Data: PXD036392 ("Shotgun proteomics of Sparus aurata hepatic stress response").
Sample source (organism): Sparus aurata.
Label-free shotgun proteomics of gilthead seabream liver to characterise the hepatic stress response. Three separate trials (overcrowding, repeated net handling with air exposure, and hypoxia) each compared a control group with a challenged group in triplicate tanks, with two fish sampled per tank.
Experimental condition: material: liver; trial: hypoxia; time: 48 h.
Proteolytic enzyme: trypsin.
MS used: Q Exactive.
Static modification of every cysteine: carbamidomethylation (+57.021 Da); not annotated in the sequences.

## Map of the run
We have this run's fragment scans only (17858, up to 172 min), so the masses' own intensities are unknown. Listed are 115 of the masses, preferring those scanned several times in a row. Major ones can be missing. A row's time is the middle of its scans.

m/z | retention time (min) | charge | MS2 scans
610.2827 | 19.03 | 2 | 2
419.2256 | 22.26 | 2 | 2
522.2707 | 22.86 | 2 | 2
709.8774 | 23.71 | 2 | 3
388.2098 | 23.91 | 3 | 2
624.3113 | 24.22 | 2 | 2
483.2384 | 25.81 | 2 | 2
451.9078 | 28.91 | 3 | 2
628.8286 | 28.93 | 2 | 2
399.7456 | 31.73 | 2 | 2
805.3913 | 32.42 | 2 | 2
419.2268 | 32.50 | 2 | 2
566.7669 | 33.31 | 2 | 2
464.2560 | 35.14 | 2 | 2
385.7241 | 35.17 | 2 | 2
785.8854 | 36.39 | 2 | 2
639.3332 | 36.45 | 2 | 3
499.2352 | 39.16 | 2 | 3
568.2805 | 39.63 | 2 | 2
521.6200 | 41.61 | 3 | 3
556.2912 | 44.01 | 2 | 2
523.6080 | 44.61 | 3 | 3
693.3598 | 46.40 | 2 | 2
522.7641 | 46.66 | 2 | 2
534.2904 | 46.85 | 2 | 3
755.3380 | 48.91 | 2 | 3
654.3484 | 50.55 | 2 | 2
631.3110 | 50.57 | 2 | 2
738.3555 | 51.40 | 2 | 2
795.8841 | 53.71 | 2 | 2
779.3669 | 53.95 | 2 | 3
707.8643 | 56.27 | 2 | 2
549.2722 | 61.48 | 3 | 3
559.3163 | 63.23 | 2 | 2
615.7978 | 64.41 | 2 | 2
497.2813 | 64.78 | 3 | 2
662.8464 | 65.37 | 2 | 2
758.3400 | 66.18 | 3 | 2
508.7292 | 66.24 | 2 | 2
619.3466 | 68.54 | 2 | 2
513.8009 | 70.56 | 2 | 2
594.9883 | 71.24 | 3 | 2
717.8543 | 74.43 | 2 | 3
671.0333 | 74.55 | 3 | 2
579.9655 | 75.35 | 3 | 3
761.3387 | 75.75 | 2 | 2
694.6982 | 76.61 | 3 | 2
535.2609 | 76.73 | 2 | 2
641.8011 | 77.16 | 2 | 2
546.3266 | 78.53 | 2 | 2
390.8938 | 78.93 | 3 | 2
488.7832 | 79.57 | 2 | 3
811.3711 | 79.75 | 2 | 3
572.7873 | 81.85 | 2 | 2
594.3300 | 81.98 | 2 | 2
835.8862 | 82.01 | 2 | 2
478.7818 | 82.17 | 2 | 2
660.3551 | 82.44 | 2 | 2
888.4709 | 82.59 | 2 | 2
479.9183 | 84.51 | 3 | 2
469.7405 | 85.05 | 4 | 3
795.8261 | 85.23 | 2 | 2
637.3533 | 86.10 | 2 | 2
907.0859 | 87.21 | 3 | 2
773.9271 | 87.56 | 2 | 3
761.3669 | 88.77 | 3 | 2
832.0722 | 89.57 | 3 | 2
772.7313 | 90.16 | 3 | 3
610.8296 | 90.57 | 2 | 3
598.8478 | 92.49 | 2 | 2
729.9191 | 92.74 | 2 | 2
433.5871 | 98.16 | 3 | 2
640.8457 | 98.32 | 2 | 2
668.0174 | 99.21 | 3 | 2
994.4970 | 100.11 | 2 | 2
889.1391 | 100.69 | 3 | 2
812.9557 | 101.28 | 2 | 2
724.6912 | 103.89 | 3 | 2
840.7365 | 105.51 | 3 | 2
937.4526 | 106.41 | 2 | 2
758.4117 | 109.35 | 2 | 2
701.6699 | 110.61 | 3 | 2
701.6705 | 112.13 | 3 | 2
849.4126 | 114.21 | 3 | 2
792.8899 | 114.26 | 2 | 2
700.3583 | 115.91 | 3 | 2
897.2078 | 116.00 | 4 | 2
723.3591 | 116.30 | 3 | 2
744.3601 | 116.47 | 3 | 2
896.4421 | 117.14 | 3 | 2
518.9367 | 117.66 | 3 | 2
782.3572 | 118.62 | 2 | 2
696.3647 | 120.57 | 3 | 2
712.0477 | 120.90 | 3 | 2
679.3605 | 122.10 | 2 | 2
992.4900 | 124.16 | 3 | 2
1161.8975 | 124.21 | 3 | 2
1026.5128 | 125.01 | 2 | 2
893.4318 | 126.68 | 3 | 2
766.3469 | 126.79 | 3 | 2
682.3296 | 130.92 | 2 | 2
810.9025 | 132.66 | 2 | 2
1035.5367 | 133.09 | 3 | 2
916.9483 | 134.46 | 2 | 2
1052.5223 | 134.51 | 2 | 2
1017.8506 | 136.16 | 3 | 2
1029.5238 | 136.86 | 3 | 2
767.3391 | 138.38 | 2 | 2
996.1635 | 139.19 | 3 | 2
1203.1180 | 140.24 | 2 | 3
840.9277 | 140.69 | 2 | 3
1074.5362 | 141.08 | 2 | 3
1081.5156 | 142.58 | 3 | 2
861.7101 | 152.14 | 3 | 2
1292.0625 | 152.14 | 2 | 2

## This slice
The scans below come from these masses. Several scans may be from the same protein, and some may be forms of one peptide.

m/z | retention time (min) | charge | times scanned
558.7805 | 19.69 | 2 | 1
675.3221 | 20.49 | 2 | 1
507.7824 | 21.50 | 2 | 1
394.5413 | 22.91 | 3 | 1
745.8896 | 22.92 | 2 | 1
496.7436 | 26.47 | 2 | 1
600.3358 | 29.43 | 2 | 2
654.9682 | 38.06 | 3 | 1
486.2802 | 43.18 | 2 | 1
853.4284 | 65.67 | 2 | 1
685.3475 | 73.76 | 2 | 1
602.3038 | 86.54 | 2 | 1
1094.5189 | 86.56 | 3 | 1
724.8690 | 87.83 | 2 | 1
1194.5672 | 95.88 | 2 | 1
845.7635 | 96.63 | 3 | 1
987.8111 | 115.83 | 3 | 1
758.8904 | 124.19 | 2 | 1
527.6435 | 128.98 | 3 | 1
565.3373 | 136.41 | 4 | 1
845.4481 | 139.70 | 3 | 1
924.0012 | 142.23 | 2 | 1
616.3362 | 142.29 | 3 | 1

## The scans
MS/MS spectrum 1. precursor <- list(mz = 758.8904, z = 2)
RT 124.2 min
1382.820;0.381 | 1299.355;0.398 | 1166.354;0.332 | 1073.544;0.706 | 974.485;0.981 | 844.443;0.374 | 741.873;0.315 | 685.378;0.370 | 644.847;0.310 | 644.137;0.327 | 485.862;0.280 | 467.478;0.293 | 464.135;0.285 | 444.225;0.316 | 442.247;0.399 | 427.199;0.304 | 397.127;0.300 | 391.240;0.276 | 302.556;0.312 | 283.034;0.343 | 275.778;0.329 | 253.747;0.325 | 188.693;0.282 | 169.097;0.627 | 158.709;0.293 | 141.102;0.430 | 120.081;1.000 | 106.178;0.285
Likeliest peptide: APFQVMSAPNWLR
Confidence in the match: 85%
Protein: Complement C3-like (LOC115576905, A0A671YCL8)
Annotation: 685.378 [y5]; 974.485 [y8]; 1073.544 [y9]; 169.097 [b2]; 444.225 [b4]; 427.199 [b4-NH3]; 141.102 [a2]; 120.081 [imm(F)]

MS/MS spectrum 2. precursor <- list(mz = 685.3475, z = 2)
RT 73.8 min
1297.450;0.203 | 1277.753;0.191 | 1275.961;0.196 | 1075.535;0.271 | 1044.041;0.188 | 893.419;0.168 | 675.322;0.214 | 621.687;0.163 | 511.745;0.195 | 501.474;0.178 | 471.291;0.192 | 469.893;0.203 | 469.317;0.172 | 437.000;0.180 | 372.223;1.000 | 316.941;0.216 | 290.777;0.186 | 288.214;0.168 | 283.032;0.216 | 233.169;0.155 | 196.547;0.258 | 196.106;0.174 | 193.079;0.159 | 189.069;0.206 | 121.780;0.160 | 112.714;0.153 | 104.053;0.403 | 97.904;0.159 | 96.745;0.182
Likeliest peptide: MGMTTYTIVPQK
Confidence in the match: 90%
Protein: Cordon-bleu WH2 repeat protein like 1 (COBLL1, A0A671XJD6)
Annotation: 372.223 [y3]; 471.291 [y4]; 189.069 [b2]; 104.053 [imm(M)]

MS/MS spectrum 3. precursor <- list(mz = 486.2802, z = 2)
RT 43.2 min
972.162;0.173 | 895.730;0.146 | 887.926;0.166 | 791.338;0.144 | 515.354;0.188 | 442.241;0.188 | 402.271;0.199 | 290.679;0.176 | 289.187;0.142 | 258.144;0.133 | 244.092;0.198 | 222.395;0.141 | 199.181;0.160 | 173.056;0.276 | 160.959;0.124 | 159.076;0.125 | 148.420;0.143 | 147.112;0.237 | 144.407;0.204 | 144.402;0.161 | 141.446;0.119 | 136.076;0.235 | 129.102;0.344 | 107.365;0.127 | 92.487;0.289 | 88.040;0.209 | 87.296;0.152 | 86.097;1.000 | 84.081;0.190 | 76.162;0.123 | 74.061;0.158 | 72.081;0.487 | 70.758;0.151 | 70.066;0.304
Likeliest peptide: DGANVIIAAK
Confidence in the match: 99%
Protein: Hydroxysteroid dehydrogenase-like protein 2 (HSDL2, A0A671W370)
Annotation: 147.112 [y1]; 289.187 [y3]; 402.271 [y4]; 515.354 [y5]; 173.056 [b2]; 244.092 [b3]; 129.102 [y1-H2O]; 88.040 [a1]; 72.081 [imm(V)]; 84.081 [imm(K-NH3)]; 86.097 [imm(L/I)]

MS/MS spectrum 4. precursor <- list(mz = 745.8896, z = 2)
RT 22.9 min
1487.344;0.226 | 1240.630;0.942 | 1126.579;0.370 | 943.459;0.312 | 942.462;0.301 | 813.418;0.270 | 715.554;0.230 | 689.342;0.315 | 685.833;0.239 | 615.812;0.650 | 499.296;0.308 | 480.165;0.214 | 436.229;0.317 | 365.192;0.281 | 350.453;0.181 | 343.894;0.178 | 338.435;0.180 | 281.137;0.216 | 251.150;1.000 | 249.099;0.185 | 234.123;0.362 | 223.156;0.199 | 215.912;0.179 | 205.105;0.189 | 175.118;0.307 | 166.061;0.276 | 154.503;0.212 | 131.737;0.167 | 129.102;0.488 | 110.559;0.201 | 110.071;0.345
Likeliest peptide: LHNAIESEHTLAR
Confidence in the match: 99%
Protein: H/ACA ribonucleoprotein complex subunit DKC1 (dkc1, A0A671YGE6)
Annotation: 175.118 [y1]; 813.418 [y7]; 942.462 [y8]; 1126.579 [y10]; 1240.630 [y11]; 689.342 [y12²⁺]; 251.150 [b2]; 365.192 [b3]; 436.229 [b4]; 223.156 [a2]; 110.071 [imm(H)]; 943.459 [y8 iso1]

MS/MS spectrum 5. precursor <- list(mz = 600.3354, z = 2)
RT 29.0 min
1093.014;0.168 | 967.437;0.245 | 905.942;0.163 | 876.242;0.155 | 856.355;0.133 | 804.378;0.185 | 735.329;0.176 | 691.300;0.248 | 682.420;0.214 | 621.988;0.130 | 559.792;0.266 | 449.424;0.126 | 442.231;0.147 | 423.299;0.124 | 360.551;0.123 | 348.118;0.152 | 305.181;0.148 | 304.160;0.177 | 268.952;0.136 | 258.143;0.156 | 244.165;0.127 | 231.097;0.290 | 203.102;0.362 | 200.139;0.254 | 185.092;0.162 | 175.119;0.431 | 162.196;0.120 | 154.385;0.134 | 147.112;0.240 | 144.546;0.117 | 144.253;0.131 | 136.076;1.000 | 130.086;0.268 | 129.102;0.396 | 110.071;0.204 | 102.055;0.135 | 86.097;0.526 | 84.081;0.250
Likeliest peptide: no peptide assigned

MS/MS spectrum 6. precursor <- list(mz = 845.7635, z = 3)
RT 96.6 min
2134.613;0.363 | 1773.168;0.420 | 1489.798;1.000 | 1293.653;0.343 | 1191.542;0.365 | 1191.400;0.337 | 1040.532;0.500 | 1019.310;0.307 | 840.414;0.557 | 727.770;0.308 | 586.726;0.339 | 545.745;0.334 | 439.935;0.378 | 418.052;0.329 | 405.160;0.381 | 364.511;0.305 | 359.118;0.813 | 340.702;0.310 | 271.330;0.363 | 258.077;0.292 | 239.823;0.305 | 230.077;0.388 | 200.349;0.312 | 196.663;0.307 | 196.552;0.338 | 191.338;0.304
Likeliest peptide: DNEMVTDIKPGPVVTVSTSAGVYR
Confidence in the match: 60%
Protein: Peroxisomal sarcosine oxidase (PIPOX, A0A671X410), if the peptide is right
Annotation: 840.414 [y8]; 1040.532 [y10]; 1489.798 [y15]; 230.077 [b2]; 359.118 [b3]

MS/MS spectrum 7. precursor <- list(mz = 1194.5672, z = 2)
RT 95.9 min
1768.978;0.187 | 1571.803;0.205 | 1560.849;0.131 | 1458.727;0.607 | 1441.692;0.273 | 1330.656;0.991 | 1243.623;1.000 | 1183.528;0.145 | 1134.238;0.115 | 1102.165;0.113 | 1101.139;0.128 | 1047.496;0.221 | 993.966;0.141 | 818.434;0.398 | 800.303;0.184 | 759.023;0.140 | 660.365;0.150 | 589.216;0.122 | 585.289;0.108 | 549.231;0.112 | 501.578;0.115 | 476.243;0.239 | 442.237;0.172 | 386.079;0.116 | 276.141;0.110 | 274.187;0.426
Likeliest peptide: DLSSDGNQLQSPVNDSAALSDVR
Confidence in the match: 90%
Protein: Cordon-bleu WH2 repeat protein like 1 (COBLL1, A0A671XJD6)
Annotation: 274.187 [y2]; 476.243 [y4]; 660.365 [y6]; 818.434 [y8]; 1047.496 [y10]; 1243.623 [y12]; 1330.656 [y13]; 1571.803 [y15]; 1441.692 [y14-NH3]; 800.303 [b8-NH3]

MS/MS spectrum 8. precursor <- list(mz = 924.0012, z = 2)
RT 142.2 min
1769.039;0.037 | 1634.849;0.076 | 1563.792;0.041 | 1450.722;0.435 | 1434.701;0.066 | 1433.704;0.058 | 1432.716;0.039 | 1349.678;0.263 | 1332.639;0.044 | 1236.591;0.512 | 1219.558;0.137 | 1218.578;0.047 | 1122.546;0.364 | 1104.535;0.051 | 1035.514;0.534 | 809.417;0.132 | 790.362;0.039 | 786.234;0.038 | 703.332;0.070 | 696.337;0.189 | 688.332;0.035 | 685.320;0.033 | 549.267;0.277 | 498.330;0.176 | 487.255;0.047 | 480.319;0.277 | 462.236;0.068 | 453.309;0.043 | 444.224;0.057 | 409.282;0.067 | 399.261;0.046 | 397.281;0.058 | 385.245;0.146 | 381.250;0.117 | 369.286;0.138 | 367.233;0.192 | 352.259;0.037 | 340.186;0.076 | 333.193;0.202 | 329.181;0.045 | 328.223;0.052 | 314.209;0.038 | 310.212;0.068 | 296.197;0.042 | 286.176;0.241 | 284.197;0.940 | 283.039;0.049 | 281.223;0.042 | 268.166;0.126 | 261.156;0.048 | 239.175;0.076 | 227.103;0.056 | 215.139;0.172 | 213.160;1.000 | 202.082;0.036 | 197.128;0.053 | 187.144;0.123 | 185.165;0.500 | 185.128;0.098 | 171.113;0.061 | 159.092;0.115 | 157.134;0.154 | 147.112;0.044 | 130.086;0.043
Likeliest peptide: IVAITLNSPELFSEWK
Confidence in the match: 99%
Protein: Aspartate aminotransferase (GOT1, A0A671W439)
Annotation: 147.112 [y1]; 333.193 [y2]; 462.236 [y3]; 549.267 [y4]; 696.337 [y5]; 809.417 [y6]; 1035.514 [y8]; 1122.546 [y9]; 1236.591 [y10]; 1349.678 [y11]; 1450.722 [y12]; 1634.849 [y14]; 213.160 [b2]; 284.197 [b3]; 397.281 [b4]; 498.330 [b5]; 130.086 [y1-NH3]; 444.224 [y3-H2O]; 1104.535 [y9-H2O]; 1218.578 [y10-H2O]; 1219.558 [y10-NH3]; 1332.639 [y11-NH3]; 1432.716 [y12-H2O]; 1433.704 [y12-NH3]; 480.319 [b5-H2O]; 185.165 [a2]; 369.286 [a4]; 157.134 [AI-CO internal]; 171.113 [VA internal]; 185.128 [AI internal]; 187.144 [IT-CO internal]; 197.128 [IT-H2O internal]; 202.082 [NS internal]; 215.139 [IT internal]; 227.103 [PE internal]; 268.166 [AIT-H2O internal]; 286.176 [AIT internal]; 310.212 [ITL-H2O internal]; 328.223 [ITL internal]; 329.181 [TLN internal]; 340.186 [PEL internal]; 385.245 [VAIT internal]; 399.261 [AITL internal]; 487.255 [PELF internal]; 703.332 [PELFSE internal]; 159.092 [imm(W)]; 1434.701 [y12-NH3 iso1]

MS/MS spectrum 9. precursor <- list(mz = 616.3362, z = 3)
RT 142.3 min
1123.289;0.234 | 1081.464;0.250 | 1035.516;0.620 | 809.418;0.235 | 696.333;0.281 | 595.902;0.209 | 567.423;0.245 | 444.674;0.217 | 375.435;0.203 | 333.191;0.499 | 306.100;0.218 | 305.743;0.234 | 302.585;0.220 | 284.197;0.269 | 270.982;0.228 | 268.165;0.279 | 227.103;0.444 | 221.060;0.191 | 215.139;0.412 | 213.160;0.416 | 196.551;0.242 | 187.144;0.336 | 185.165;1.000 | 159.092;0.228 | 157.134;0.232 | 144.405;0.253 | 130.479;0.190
The same neutral mass as scan 8, at another charge and at about the same time. The peaks in common include scan 8's b2, b3, y2, y5, y6 and y8.
Likeliest peptide: IVAITLNSPELFSEWK
Confidence in the match: 90%
Protein: Aspartate aminotransferase (GOT1, A0A671W439)
Annotation: 333.191 [y2]; 696.333 [y5]; 809.418 [y6]; 1035.516 [y8]; 213.160 [b2]; 284.197 [b3]; 185.165 [a2]; 187.144 [IT-CO internal]; 215.139 [IT internal]; 227.103 [PE internal]; 159.092 [imm(W)]

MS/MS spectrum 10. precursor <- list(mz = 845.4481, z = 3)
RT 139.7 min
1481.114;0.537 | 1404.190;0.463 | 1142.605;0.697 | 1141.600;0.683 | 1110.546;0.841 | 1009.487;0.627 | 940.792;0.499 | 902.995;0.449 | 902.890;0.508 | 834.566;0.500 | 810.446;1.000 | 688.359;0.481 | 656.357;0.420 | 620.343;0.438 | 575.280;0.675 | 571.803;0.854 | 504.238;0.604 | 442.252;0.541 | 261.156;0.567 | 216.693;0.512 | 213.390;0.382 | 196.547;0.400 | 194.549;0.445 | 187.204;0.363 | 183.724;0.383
Likeliest peptide: RLPDLTNPYAVAITSYALANENK
Confidence in the match: 90%
Protein: Complement C3-like (LOC115576905, A0A671YCL8)
Annotation: 261.156 [y2]; 504.238 [y4]; 575.280 [y5]; 688.359 [y6]; 1009.487 [y9]; 1110.546 [y10]; 810.446 [b7]; 1141.600 [b10]; 656.357 [b12²⁺]; 1142.605 [b10 iso1]

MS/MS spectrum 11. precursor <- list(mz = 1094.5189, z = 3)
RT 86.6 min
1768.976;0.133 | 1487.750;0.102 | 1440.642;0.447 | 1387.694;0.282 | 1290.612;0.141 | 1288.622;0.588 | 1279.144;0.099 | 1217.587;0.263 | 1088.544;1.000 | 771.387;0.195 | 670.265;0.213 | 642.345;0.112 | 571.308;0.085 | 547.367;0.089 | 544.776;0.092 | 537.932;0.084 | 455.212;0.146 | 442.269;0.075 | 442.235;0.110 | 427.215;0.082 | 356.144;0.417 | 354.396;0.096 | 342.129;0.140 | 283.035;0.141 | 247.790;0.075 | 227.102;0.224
Likeliest peptide: AKLEEAEPDEAGAEPEEVVAEPETEVVESAK
Confidence in the match: 90%
Protein: H/ACA ribonucleoprotein complex subunit DKC1 (dkc1, A0A671YGE6)
Annotation: 1088.544 [y10]; 544.776 [y10²⁺]; 1217.587 [y11]; 1288.622 [y12]; 1387.694 [y13]; 442.269 [b4]; 571.308 [b5]; 642.345 [b6]; 771.387 [b7]; 1440.642 [b14]; 227.102 [EP internal]; 342.129 [EPD internal]; 356.144 [EPE internal]; 455.212 [PEEV internal]

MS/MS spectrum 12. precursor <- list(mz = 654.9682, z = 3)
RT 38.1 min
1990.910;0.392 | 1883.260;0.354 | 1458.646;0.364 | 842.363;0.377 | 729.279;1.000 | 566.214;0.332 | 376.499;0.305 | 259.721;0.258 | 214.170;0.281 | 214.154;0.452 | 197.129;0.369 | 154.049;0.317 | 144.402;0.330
Likeliest peptide: QLAQNTAEGAHIYACCR
Confidence in the match: 60%
Protein: Zgc:158868 (zgc:158868, A0A671Y4L5), if the peptide is right
Annotation: 566.214 [y4]; 729.279 [y5]; 842.363 [y6]; 214.154 [a2]

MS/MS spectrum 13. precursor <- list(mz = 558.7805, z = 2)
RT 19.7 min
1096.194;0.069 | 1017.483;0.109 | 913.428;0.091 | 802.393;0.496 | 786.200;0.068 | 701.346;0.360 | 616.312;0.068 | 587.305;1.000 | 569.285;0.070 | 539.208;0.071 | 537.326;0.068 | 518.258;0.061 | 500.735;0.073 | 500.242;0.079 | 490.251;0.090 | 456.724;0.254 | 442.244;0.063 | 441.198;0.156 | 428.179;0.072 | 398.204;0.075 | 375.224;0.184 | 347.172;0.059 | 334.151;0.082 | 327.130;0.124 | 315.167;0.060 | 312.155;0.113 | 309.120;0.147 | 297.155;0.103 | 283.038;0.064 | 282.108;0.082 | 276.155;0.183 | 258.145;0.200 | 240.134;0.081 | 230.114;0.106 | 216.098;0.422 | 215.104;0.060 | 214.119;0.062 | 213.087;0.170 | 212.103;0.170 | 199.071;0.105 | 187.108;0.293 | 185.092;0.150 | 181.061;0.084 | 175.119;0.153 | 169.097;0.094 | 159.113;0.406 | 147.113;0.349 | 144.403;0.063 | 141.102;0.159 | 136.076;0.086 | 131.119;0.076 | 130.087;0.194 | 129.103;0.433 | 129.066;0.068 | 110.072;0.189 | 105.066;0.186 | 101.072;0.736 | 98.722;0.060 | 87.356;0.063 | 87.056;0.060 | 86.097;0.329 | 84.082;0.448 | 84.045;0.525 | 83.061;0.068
Likeliest peptide: VSQTNPDVEK
Confidence in the match: 99%
Protein: Lysosome membrane protein 2-like (LOC115592573, A0A671V3F1)
Annotation: 147.113 [y1]; 276.155 [y2]; 375.224 [y3]; 490.251 [y4]; 587.305 [y5]; 701.346 [y6]; 802.393 [y7]; 1017.483 [y9]; 187.108 [b2]; 315.167 [b3]; 129.103 [y1-H2O]; 130.087 [y1-NH3]; 258.145 [y2-H2O]; 913.428 [y8-NH3]; 456.724 [y8-H2O²⁺]; 500.242 [y9-H2O²⁺]; 500.735 [y9-NH3²⁺]; 169.097 [b2-H2O]; 297.155 [b3-H2O]; 398.204 [b4-H2O]; 159.113 [a2]; 185.092 [PD-CO internal]; 212.103 [NP internal]; 213.087 [PD internal]; 215.104 [DV internal]; 216.098 [SQ internal]; 230.114 [QT internal]; 312.155 [PDV internal]; 327.130 [NPD internal]; 428.179 [TNPD internal]; 441.198 [PDVE internal]; 84.045 [imm(E-H2O)]; 84.082 [imm(K-NH3)]; 87.056 [imm(N)]; 101.072 [imm(Q)]

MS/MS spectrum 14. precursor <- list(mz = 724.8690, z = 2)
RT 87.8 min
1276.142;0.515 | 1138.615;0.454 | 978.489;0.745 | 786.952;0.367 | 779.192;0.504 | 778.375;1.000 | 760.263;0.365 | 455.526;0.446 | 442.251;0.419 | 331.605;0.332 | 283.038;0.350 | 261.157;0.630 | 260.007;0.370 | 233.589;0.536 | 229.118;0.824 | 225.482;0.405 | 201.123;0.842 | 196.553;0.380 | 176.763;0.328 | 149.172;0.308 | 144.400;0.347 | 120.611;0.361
Likeliest peptide: EVLESLGETMVNK
Confidence in the match: 90%
Protein: ATP-binding cassette sub-family F member 1 (ABCF1, A0A671U290)
Annotation: 261.157 [y2]; 778.375 [y7]; 978.489 [y9]; 229.118 [b2]; 201.123 [a2]

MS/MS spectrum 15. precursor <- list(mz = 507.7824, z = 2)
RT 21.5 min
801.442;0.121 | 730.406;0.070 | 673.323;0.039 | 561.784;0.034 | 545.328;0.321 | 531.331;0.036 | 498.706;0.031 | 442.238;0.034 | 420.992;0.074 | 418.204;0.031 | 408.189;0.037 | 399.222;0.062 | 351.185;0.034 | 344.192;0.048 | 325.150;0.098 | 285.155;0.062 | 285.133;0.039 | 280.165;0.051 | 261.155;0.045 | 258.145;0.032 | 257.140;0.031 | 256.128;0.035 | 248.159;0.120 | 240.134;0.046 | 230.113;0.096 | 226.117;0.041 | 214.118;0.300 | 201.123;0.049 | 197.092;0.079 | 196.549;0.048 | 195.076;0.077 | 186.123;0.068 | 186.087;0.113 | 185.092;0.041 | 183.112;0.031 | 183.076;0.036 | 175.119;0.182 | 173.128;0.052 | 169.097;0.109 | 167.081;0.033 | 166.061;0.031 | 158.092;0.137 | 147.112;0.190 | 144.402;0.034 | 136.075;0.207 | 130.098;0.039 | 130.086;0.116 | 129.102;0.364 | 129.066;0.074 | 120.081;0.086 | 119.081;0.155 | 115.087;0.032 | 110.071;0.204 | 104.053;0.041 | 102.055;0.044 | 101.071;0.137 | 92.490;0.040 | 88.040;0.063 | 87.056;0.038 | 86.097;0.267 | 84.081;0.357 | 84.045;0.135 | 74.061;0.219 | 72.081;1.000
Likeliest peptide: VNAGQPSITK
Confidence in the match: 99%
Protein: Periostin (POSTN, A0A671WQV8)
Annotation: 147.112 [y1]; 248.159 [y2]; 545.328 [y5]; 730.406 [y7]; 801.442 [y8]; 214.118 [b2]; 285.155 [b3]; 129.102 [y1-H2O]; 130.086 [y1-NH3]; 197.092 [b2-NH3]; 325.150 [b4-NH3]; 186.123 [a2]; 129.066 [AG internal]; 158.092 [NA-CO internal]; 167.081 [PS-H2O internal]; 173.128 [SI-CO internal]; 183.112 [SI-H2O internal]; 185.092 [PS internal]; 186.087 [NA internal]; 201.123 [SI internal]; 226.117 [QP internal]; 399.222 [PSIT internal]; 72.081 [imm(V)]; 74.061 [imm(T)]; 84.045 [imm(Q-NH3)]; 84.081 [imm(K-NH3)]; 86.097 [imm(L/I)]; 87.056 [imm(N)]; 101.071 [imm(Q)]

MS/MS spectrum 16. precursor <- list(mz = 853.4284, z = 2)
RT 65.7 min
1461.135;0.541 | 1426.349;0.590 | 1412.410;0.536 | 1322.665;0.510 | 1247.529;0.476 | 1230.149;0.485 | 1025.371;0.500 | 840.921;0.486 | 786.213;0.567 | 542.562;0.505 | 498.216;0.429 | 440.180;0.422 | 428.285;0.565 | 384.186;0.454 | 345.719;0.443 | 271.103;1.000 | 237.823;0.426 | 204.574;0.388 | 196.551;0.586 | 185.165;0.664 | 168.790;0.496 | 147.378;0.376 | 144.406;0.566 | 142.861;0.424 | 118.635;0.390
Likeliest peptide: no confident match

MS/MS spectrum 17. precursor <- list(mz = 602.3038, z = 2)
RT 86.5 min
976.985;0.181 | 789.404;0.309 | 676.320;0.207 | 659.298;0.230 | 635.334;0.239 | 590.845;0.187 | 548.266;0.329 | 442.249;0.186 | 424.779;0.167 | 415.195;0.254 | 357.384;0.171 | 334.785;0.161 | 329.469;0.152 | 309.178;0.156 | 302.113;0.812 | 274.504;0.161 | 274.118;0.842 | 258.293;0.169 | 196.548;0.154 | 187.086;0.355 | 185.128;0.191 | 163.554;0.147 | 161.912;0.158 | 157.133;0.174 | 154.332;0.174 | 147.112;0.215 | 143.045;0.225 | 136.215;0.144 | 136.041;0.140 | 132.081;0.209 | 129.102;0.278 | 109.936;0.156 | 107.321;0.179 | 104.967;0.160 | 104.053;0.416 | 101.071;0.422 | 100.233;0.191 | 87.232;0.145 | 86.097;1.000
Likeliest peptide: DWLLQTANDK
Confidence in the match: 99%
Protein: Glucose-6-phosphate isomerase (GPI, A0A671TGH4)
Annotation: 147.112 [y1]; 548.266 [y5]; 676.320 [y6]; 789.404 [y7]; 302.113 [b2]; 415.195 [b3]; 129.102 [y1-H2O]; 659.298 [y6-NH3]; 274.118 [a2]; 86.097 [imm(L/I)]; 101.071 [imm(Q)]

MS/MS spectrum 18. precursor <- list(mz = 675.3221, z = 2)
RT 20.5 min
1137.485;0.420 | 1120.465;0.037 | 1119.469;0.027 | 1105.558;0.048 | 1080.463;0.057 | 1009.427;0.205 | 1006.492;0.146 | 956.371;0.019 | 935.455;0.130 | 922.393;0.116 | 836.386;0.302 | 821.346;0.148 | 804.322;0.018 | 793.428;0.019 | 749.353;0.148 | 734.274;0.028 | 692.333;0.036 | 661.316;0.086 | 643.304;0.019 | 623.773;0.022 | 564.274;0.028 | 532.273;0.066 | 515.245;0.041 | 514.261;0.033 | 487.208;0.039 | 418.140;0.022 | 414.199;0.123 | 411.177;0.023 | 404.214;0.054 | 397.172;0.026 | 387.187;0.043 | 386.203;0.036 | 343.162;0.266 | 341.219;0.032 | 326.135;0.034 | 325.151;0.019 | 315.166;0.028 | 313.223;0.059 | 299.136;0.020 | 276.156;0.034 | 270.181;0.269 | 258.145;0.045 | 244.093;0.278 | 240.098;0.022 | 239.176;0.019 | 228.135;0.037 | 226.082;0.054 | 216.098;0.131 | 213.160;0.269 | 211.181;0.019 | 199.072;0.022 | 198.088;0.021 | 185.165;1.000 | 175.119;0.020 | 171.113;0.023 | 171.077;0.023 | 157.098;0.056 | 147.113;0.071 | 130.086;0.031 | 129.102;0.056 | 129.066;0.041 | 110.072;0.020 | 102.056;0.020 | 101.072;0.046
Likeliest peptide: LVGASTCEQQEK
Confidence in the match: 99%
Protein: C3/C5 convertase (LOC115594248, A0A671VIF6)
Annotation: 147.113 [y1]; 276.156 [y2]; 404.214 [y3]; 532.273 [y4]; 661.316 [y5]; 821.346 [y6]; 411.177 [y6²⁺]; 922.393 [y7]; 1009.427 [y8]; 1080.463 [y9]; 1137.485 [y10]; 213.160 [b2]; 270.181 [b3]; 341.219 [b4]; 129.102 [y1-H2O]; 130.086 [y1-NH3]; 258.145 [y2-H2O]; 386.203 [y3-H2O]; 387.187 [y3-NH3]; 514.261 [y4-H2O]; 515.245 [y4-NH3]; 643.304 [y5-H2O]; 804.322 [y6-NH3]; 1119.469 [y10-H2O]; 1120.465 [y10-NH3]; 185.165 [a2]; 313.223 [a4]; 129.066 [GA internal]; 157.098 [VG internal]; 198.088 [GAS-H2O internal]; 216.098 [GAS internal]; 228.135 [VGA internal]; 315.166 [VGAS internal]; 418.140 [CEQ internal]; 101.072 [imm(Q)]; 102.056 [imm(E)]

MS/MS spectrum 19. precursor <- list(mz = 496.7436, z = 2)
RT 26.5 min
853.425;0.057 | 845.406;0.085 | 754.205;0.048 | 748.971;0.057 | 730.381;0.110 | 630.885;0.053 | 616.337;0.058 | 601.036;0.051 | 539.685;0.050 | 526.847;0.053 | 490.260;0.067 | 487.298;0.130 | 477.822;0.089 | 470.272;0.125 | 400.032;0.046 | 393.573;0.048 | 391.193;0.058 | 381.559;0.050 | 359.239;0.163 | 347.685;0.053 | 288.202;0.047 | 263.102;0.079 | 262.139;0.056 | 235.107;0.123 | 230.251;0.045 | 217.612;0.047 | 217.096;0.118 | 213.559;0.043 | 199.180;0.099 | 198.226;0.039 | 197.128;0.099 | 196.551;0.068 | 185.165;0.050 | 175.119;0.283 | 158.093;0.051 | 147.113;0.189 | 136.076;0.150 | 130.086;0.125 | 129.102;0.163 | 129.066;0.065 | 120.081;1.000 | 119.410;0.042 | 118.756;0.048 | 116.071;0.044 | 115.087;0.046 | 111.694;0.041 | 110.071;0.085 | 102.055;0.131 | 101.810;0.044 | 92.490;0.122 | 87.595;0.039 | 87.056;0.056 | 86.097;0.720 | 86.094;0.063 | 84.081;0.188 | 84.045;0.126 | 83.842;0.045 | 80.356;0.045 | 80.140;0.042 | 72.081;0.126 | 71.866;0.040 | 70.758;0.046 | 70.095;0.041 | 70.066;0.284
Likeliest peptide: FDNEQAIR
Confidence in the match: 99%
Protein: Keratin 18b (LOC115584132, A0A671XAV3) (or a close relative)
Annotation: 175.119 [y1]; 288.202 [y2]; 359.239 [y3]; 487.298 [y4]; 616.337 [y5]; 730.381 [y6]; 845.406 [y7]; 263.102 [b2]; 158.093 [y1-NH3]; 470.272 [y4-NH3]; 235.107 [a2]; 84.045 [imm(E-H2O)]; 86.097 [imm(L/I)]; 87.056 [imm(N)]; 102.055 [imm(E)]; 120.081 [imm(F)]

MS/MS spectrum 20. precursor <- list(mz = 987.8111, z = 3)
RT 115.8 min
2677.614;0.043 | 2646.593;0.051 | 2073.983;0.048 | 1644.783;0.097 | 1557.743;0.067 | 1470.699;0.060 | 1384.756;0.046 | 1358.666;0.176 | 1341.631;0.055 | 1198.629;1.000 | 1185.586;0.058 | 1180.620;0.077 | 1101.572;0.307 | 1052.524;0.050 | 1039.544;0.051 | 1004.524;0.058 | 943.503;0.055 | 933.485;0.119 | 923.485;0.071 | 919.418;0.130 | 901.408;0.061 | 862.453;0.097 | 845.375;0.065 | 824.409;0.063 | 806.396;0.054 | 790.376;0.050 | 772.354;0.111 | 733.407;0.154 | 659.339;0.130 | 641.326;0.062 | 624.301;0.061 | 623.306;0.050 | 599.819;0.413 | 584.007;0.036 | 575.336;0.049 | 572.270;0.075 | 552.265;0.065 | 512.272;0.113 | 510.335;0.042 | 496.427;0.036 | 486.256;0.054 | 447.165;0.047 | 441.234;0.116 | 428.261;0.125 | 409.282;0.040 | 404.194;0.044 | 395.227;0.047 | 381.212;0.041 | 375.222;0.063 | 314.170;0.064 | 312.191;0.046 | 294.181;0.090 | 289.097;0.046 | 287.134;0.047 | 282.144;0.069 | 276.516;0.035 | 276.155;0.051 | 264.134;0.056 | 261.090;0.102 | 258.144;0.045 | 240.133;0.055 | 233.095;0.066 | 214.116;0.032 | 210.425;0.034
Likeliest peptide: MEPTIEAFPTTVSAQCPPAAEGTSLVEK
Confidence in the match: 99%
Protein: Fetuin B (LOC115591718, A0A671VS13)
Annotation: 276.155 [y2]; 375.222 [y3]; 575.336 [y5]; 733.407 [y7]; 862.453 [y8]; 933.485 [y9]; 1004.524 [y10]; 1101.572 [y11]; 1198.629 [y12]; 599.819 [y12²⁺]; 1358.666 [y13]; 1557.743 [y15]; 1644.783 [y16]; 261.090 [b2]; 572.270 [b5]; 772.354 [b7]; 919.418 [b8]; 258.144 [y2-H2O]; 1180.620 [y12-H2O]; 1341.631 [y13-NH3]; 901.408 [b8-H2O]; 233.095 [a2]; 240.133 [PAA internal]; 287.134 [SAQ internal]; 289.097 [QC internal]; 294.181 [PTI-H2O internal]; 312.191 [PTI internal]; 314.170 [IEA internal]; 441.234 [EPTI internal]; 447.165 [SAQC internal]; 486.256 [PTTVS internal]; 512.272 [PTIEA internal]; 659.339 [PTIEAF internal]

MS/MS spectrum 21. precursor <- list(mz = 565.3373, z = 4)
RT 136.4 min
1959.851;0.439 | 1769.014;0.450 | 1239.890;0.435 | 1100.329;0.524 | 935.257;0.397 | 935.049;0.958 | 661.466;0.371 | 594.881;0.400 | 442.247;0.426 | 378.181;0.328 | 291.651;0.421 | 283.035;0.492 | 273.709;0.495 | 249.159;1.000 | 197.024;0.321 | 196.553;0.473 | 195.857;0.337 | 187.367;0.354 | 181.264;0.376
Likeliest peptide: IYILDLLHPRPTPVELQIK
Confidence in the match: 60%
Protein: Paraoxonase (LOC115567495, A0A671TVX3), if the peptide is right
Annotation: 935.049 [y16²⁺]; 249.159 [a2]

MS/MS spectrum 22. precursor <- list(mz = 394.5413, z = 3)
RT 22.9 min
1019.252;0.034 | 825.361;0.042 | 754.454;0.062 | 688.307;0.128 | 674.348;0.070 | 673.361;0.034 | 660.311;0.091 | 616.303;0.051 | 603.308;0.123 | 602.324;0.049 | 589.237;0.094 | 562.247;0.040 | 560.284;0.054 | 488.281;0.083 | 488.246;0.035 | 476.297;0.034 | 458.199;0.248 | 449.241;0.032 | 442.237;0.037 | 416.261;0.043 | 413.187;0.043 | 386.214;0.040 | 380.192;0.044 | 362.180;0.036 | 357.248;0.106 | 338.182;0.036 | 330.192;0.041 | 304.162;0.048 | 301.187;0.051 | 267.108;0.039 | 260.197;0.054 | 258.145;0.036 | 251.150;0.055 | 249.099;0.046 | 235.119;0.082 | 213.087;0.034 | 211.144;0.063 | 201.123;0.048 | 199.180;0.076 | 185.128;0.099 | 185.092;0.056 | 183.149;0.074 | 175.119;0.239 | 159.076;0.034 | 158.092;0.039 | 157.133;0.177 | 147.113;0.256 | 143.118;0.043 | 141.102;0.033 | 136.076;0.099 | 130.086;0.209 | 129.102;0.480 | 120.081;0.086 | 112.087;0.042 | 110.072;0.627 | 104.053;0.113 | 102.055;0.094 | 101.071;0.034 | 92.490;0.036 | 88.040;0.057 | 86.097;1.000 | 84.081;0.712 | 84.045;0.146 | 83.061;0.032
Likeliest peptide: RGEDMVHPLK
Confidence in the match: 99%
Protein: DnaJ homolog subfamily A member 2 (DNAJA2, A0A671TQJ4)
Annotation: 147.113 [y1]; 260.197 [y2]; 357.248 [y3]; 458.199 [b4]; 589.237 [b5]; 688.307 [b6]; 825.361 [b7]; 413.187 [b7²⁺]; 129.102 [y1-H2O]; 130.086 [y1-NH3]; 476.297 [y4-H2O]; 660.311 [a6]; 183.149 [PL-CO internal]; 211.144 [PL internal]; 235.119 [HP internal]; 84.045 [imm(E-H2O)]; 84.081 [imm(K-NH3)]; 86.097 [imm(L/I)]; 88.040 [imm(D)]; 102.055 [imm(E)]; 104.053 [imm(M)]; 110.072 [imm(H)]; 112.087 [imm(R-NH3)]

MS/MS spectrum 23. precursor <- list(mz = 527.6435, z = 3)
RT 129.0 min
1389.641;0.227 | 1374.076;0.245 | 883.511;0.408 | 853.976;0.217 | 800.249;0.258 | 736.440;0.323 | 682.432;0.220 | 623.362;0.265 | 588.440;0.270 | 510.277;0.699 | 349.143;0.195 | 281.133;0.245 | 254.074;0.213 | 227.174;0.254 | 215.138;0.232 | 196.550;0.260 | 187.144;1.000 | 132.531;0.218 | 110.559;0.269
Likeliest peptide: TLLLEQFILPHTR
Confidence in the match: 90%
Protein: Peroxisomal sarcosine oxidase (PIPOX, A0A671X410)
Annotation: 510.277 [y4]; 623.362 [y5]; 736.440 [y6]; 883.511 [y7]; 215.138 [b2]; 187.144 [a2]; 227.174 [LL internal]

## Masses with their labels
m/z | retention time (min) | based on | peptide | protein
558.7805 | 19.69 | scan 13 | VSQTNPDVEK | Lysosome membrane protein 2-like (A0A671V3F1)
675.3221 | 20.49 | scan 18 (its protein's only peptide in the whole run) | LVGASTCEQQEK | C3/C5 convertase (A0A671VIF6) (rests on one peptide)
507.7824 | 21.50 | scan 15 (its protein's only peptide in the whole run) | VNAGQPSITK | POSTN (rests on one peptide)
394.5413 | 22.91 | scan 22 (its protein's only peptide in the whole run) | RGEDMVHPLK | DNAJA2 (rests on one peptide)
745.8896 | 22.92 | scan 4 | LHNAIESEHTLAR | dkc1
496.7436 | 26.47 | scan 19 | FDNEQAIR | Keratin 18b (A0A671XAV3) (or a close relative)
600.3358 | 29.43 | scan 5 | no label | -
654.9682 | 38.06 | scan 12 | QLAQNTAEGAHIYACCR (uncertain) | Zgc:158868 (A0A671Y4L5), if the peptide is right
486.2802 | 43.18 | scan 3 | DGANVIIAAK | HSDL2
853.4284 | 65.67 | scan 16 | no label | -
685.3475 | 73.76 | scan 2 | MGMTTYTIVPQK | COBLL1
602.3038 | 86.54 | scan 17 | DWLLQTANDK | GPI
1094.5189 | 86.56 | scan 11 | AKLEEAEPDEAGAEPEEVVAEPETEVVESAK | dkc1
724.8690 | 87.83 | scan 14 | EVLESLGETMVNK | ABCF1
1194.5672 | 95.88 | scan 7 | DLSSDGNQLQSPVNDSAALSDVR | COBLL1
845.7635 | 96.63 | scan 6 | DNEMVTDIKPGPVVTVSTSAGVYR (uncertain) | PIPOX, if the peptide is right
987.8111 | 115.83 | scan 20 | MEPTIEAFPTTVSAQCPPAAEGTSLVEK | Fetuin B (A0A671VS13)
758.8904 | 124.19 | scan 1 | APFQVMSAPNWLR | Complement C3-like (A0A671YCL8)
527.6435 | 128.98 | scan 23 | TLLLEQFILPHTR | PIPOX
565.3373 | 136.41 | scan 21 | IYILDLLHPRPTPVELQIK (uncertain) | Paraoxonase (A0A671TVX3), if the peptide is right
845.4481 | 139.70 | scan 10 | RLPDLTNPYAVAITSYALANENK | Complement C3-like (A0A671YCL8)
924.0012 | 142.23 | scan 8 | IVAITLNSPELFSEWK | GOT1
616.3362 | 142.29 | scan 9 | IVAITLNSPELFSEWK | GOT1

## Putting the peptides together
- Scans 1 and 10: 2 peptides of Complement C3-like (LOC115576905, A0A671YCL8). These scans cover residues 24-36 and 1173-1195 of its 1658 residues.
- Scans 2 and 7: 2 peptides of Cordon-bleu WH2 repeat protein like 1 (COBLL1, A0A671XJD6). These scans cover residues 489-511 and 704-715 of its 1053 residues.
- Scans 4 and 11: 2 peptides of H/ACA ribonucleoprotein complex subunit DKC1 (dkc1, A0A671YGE6). These scans cover residues 182-194 and 494-524 of its 539 residues.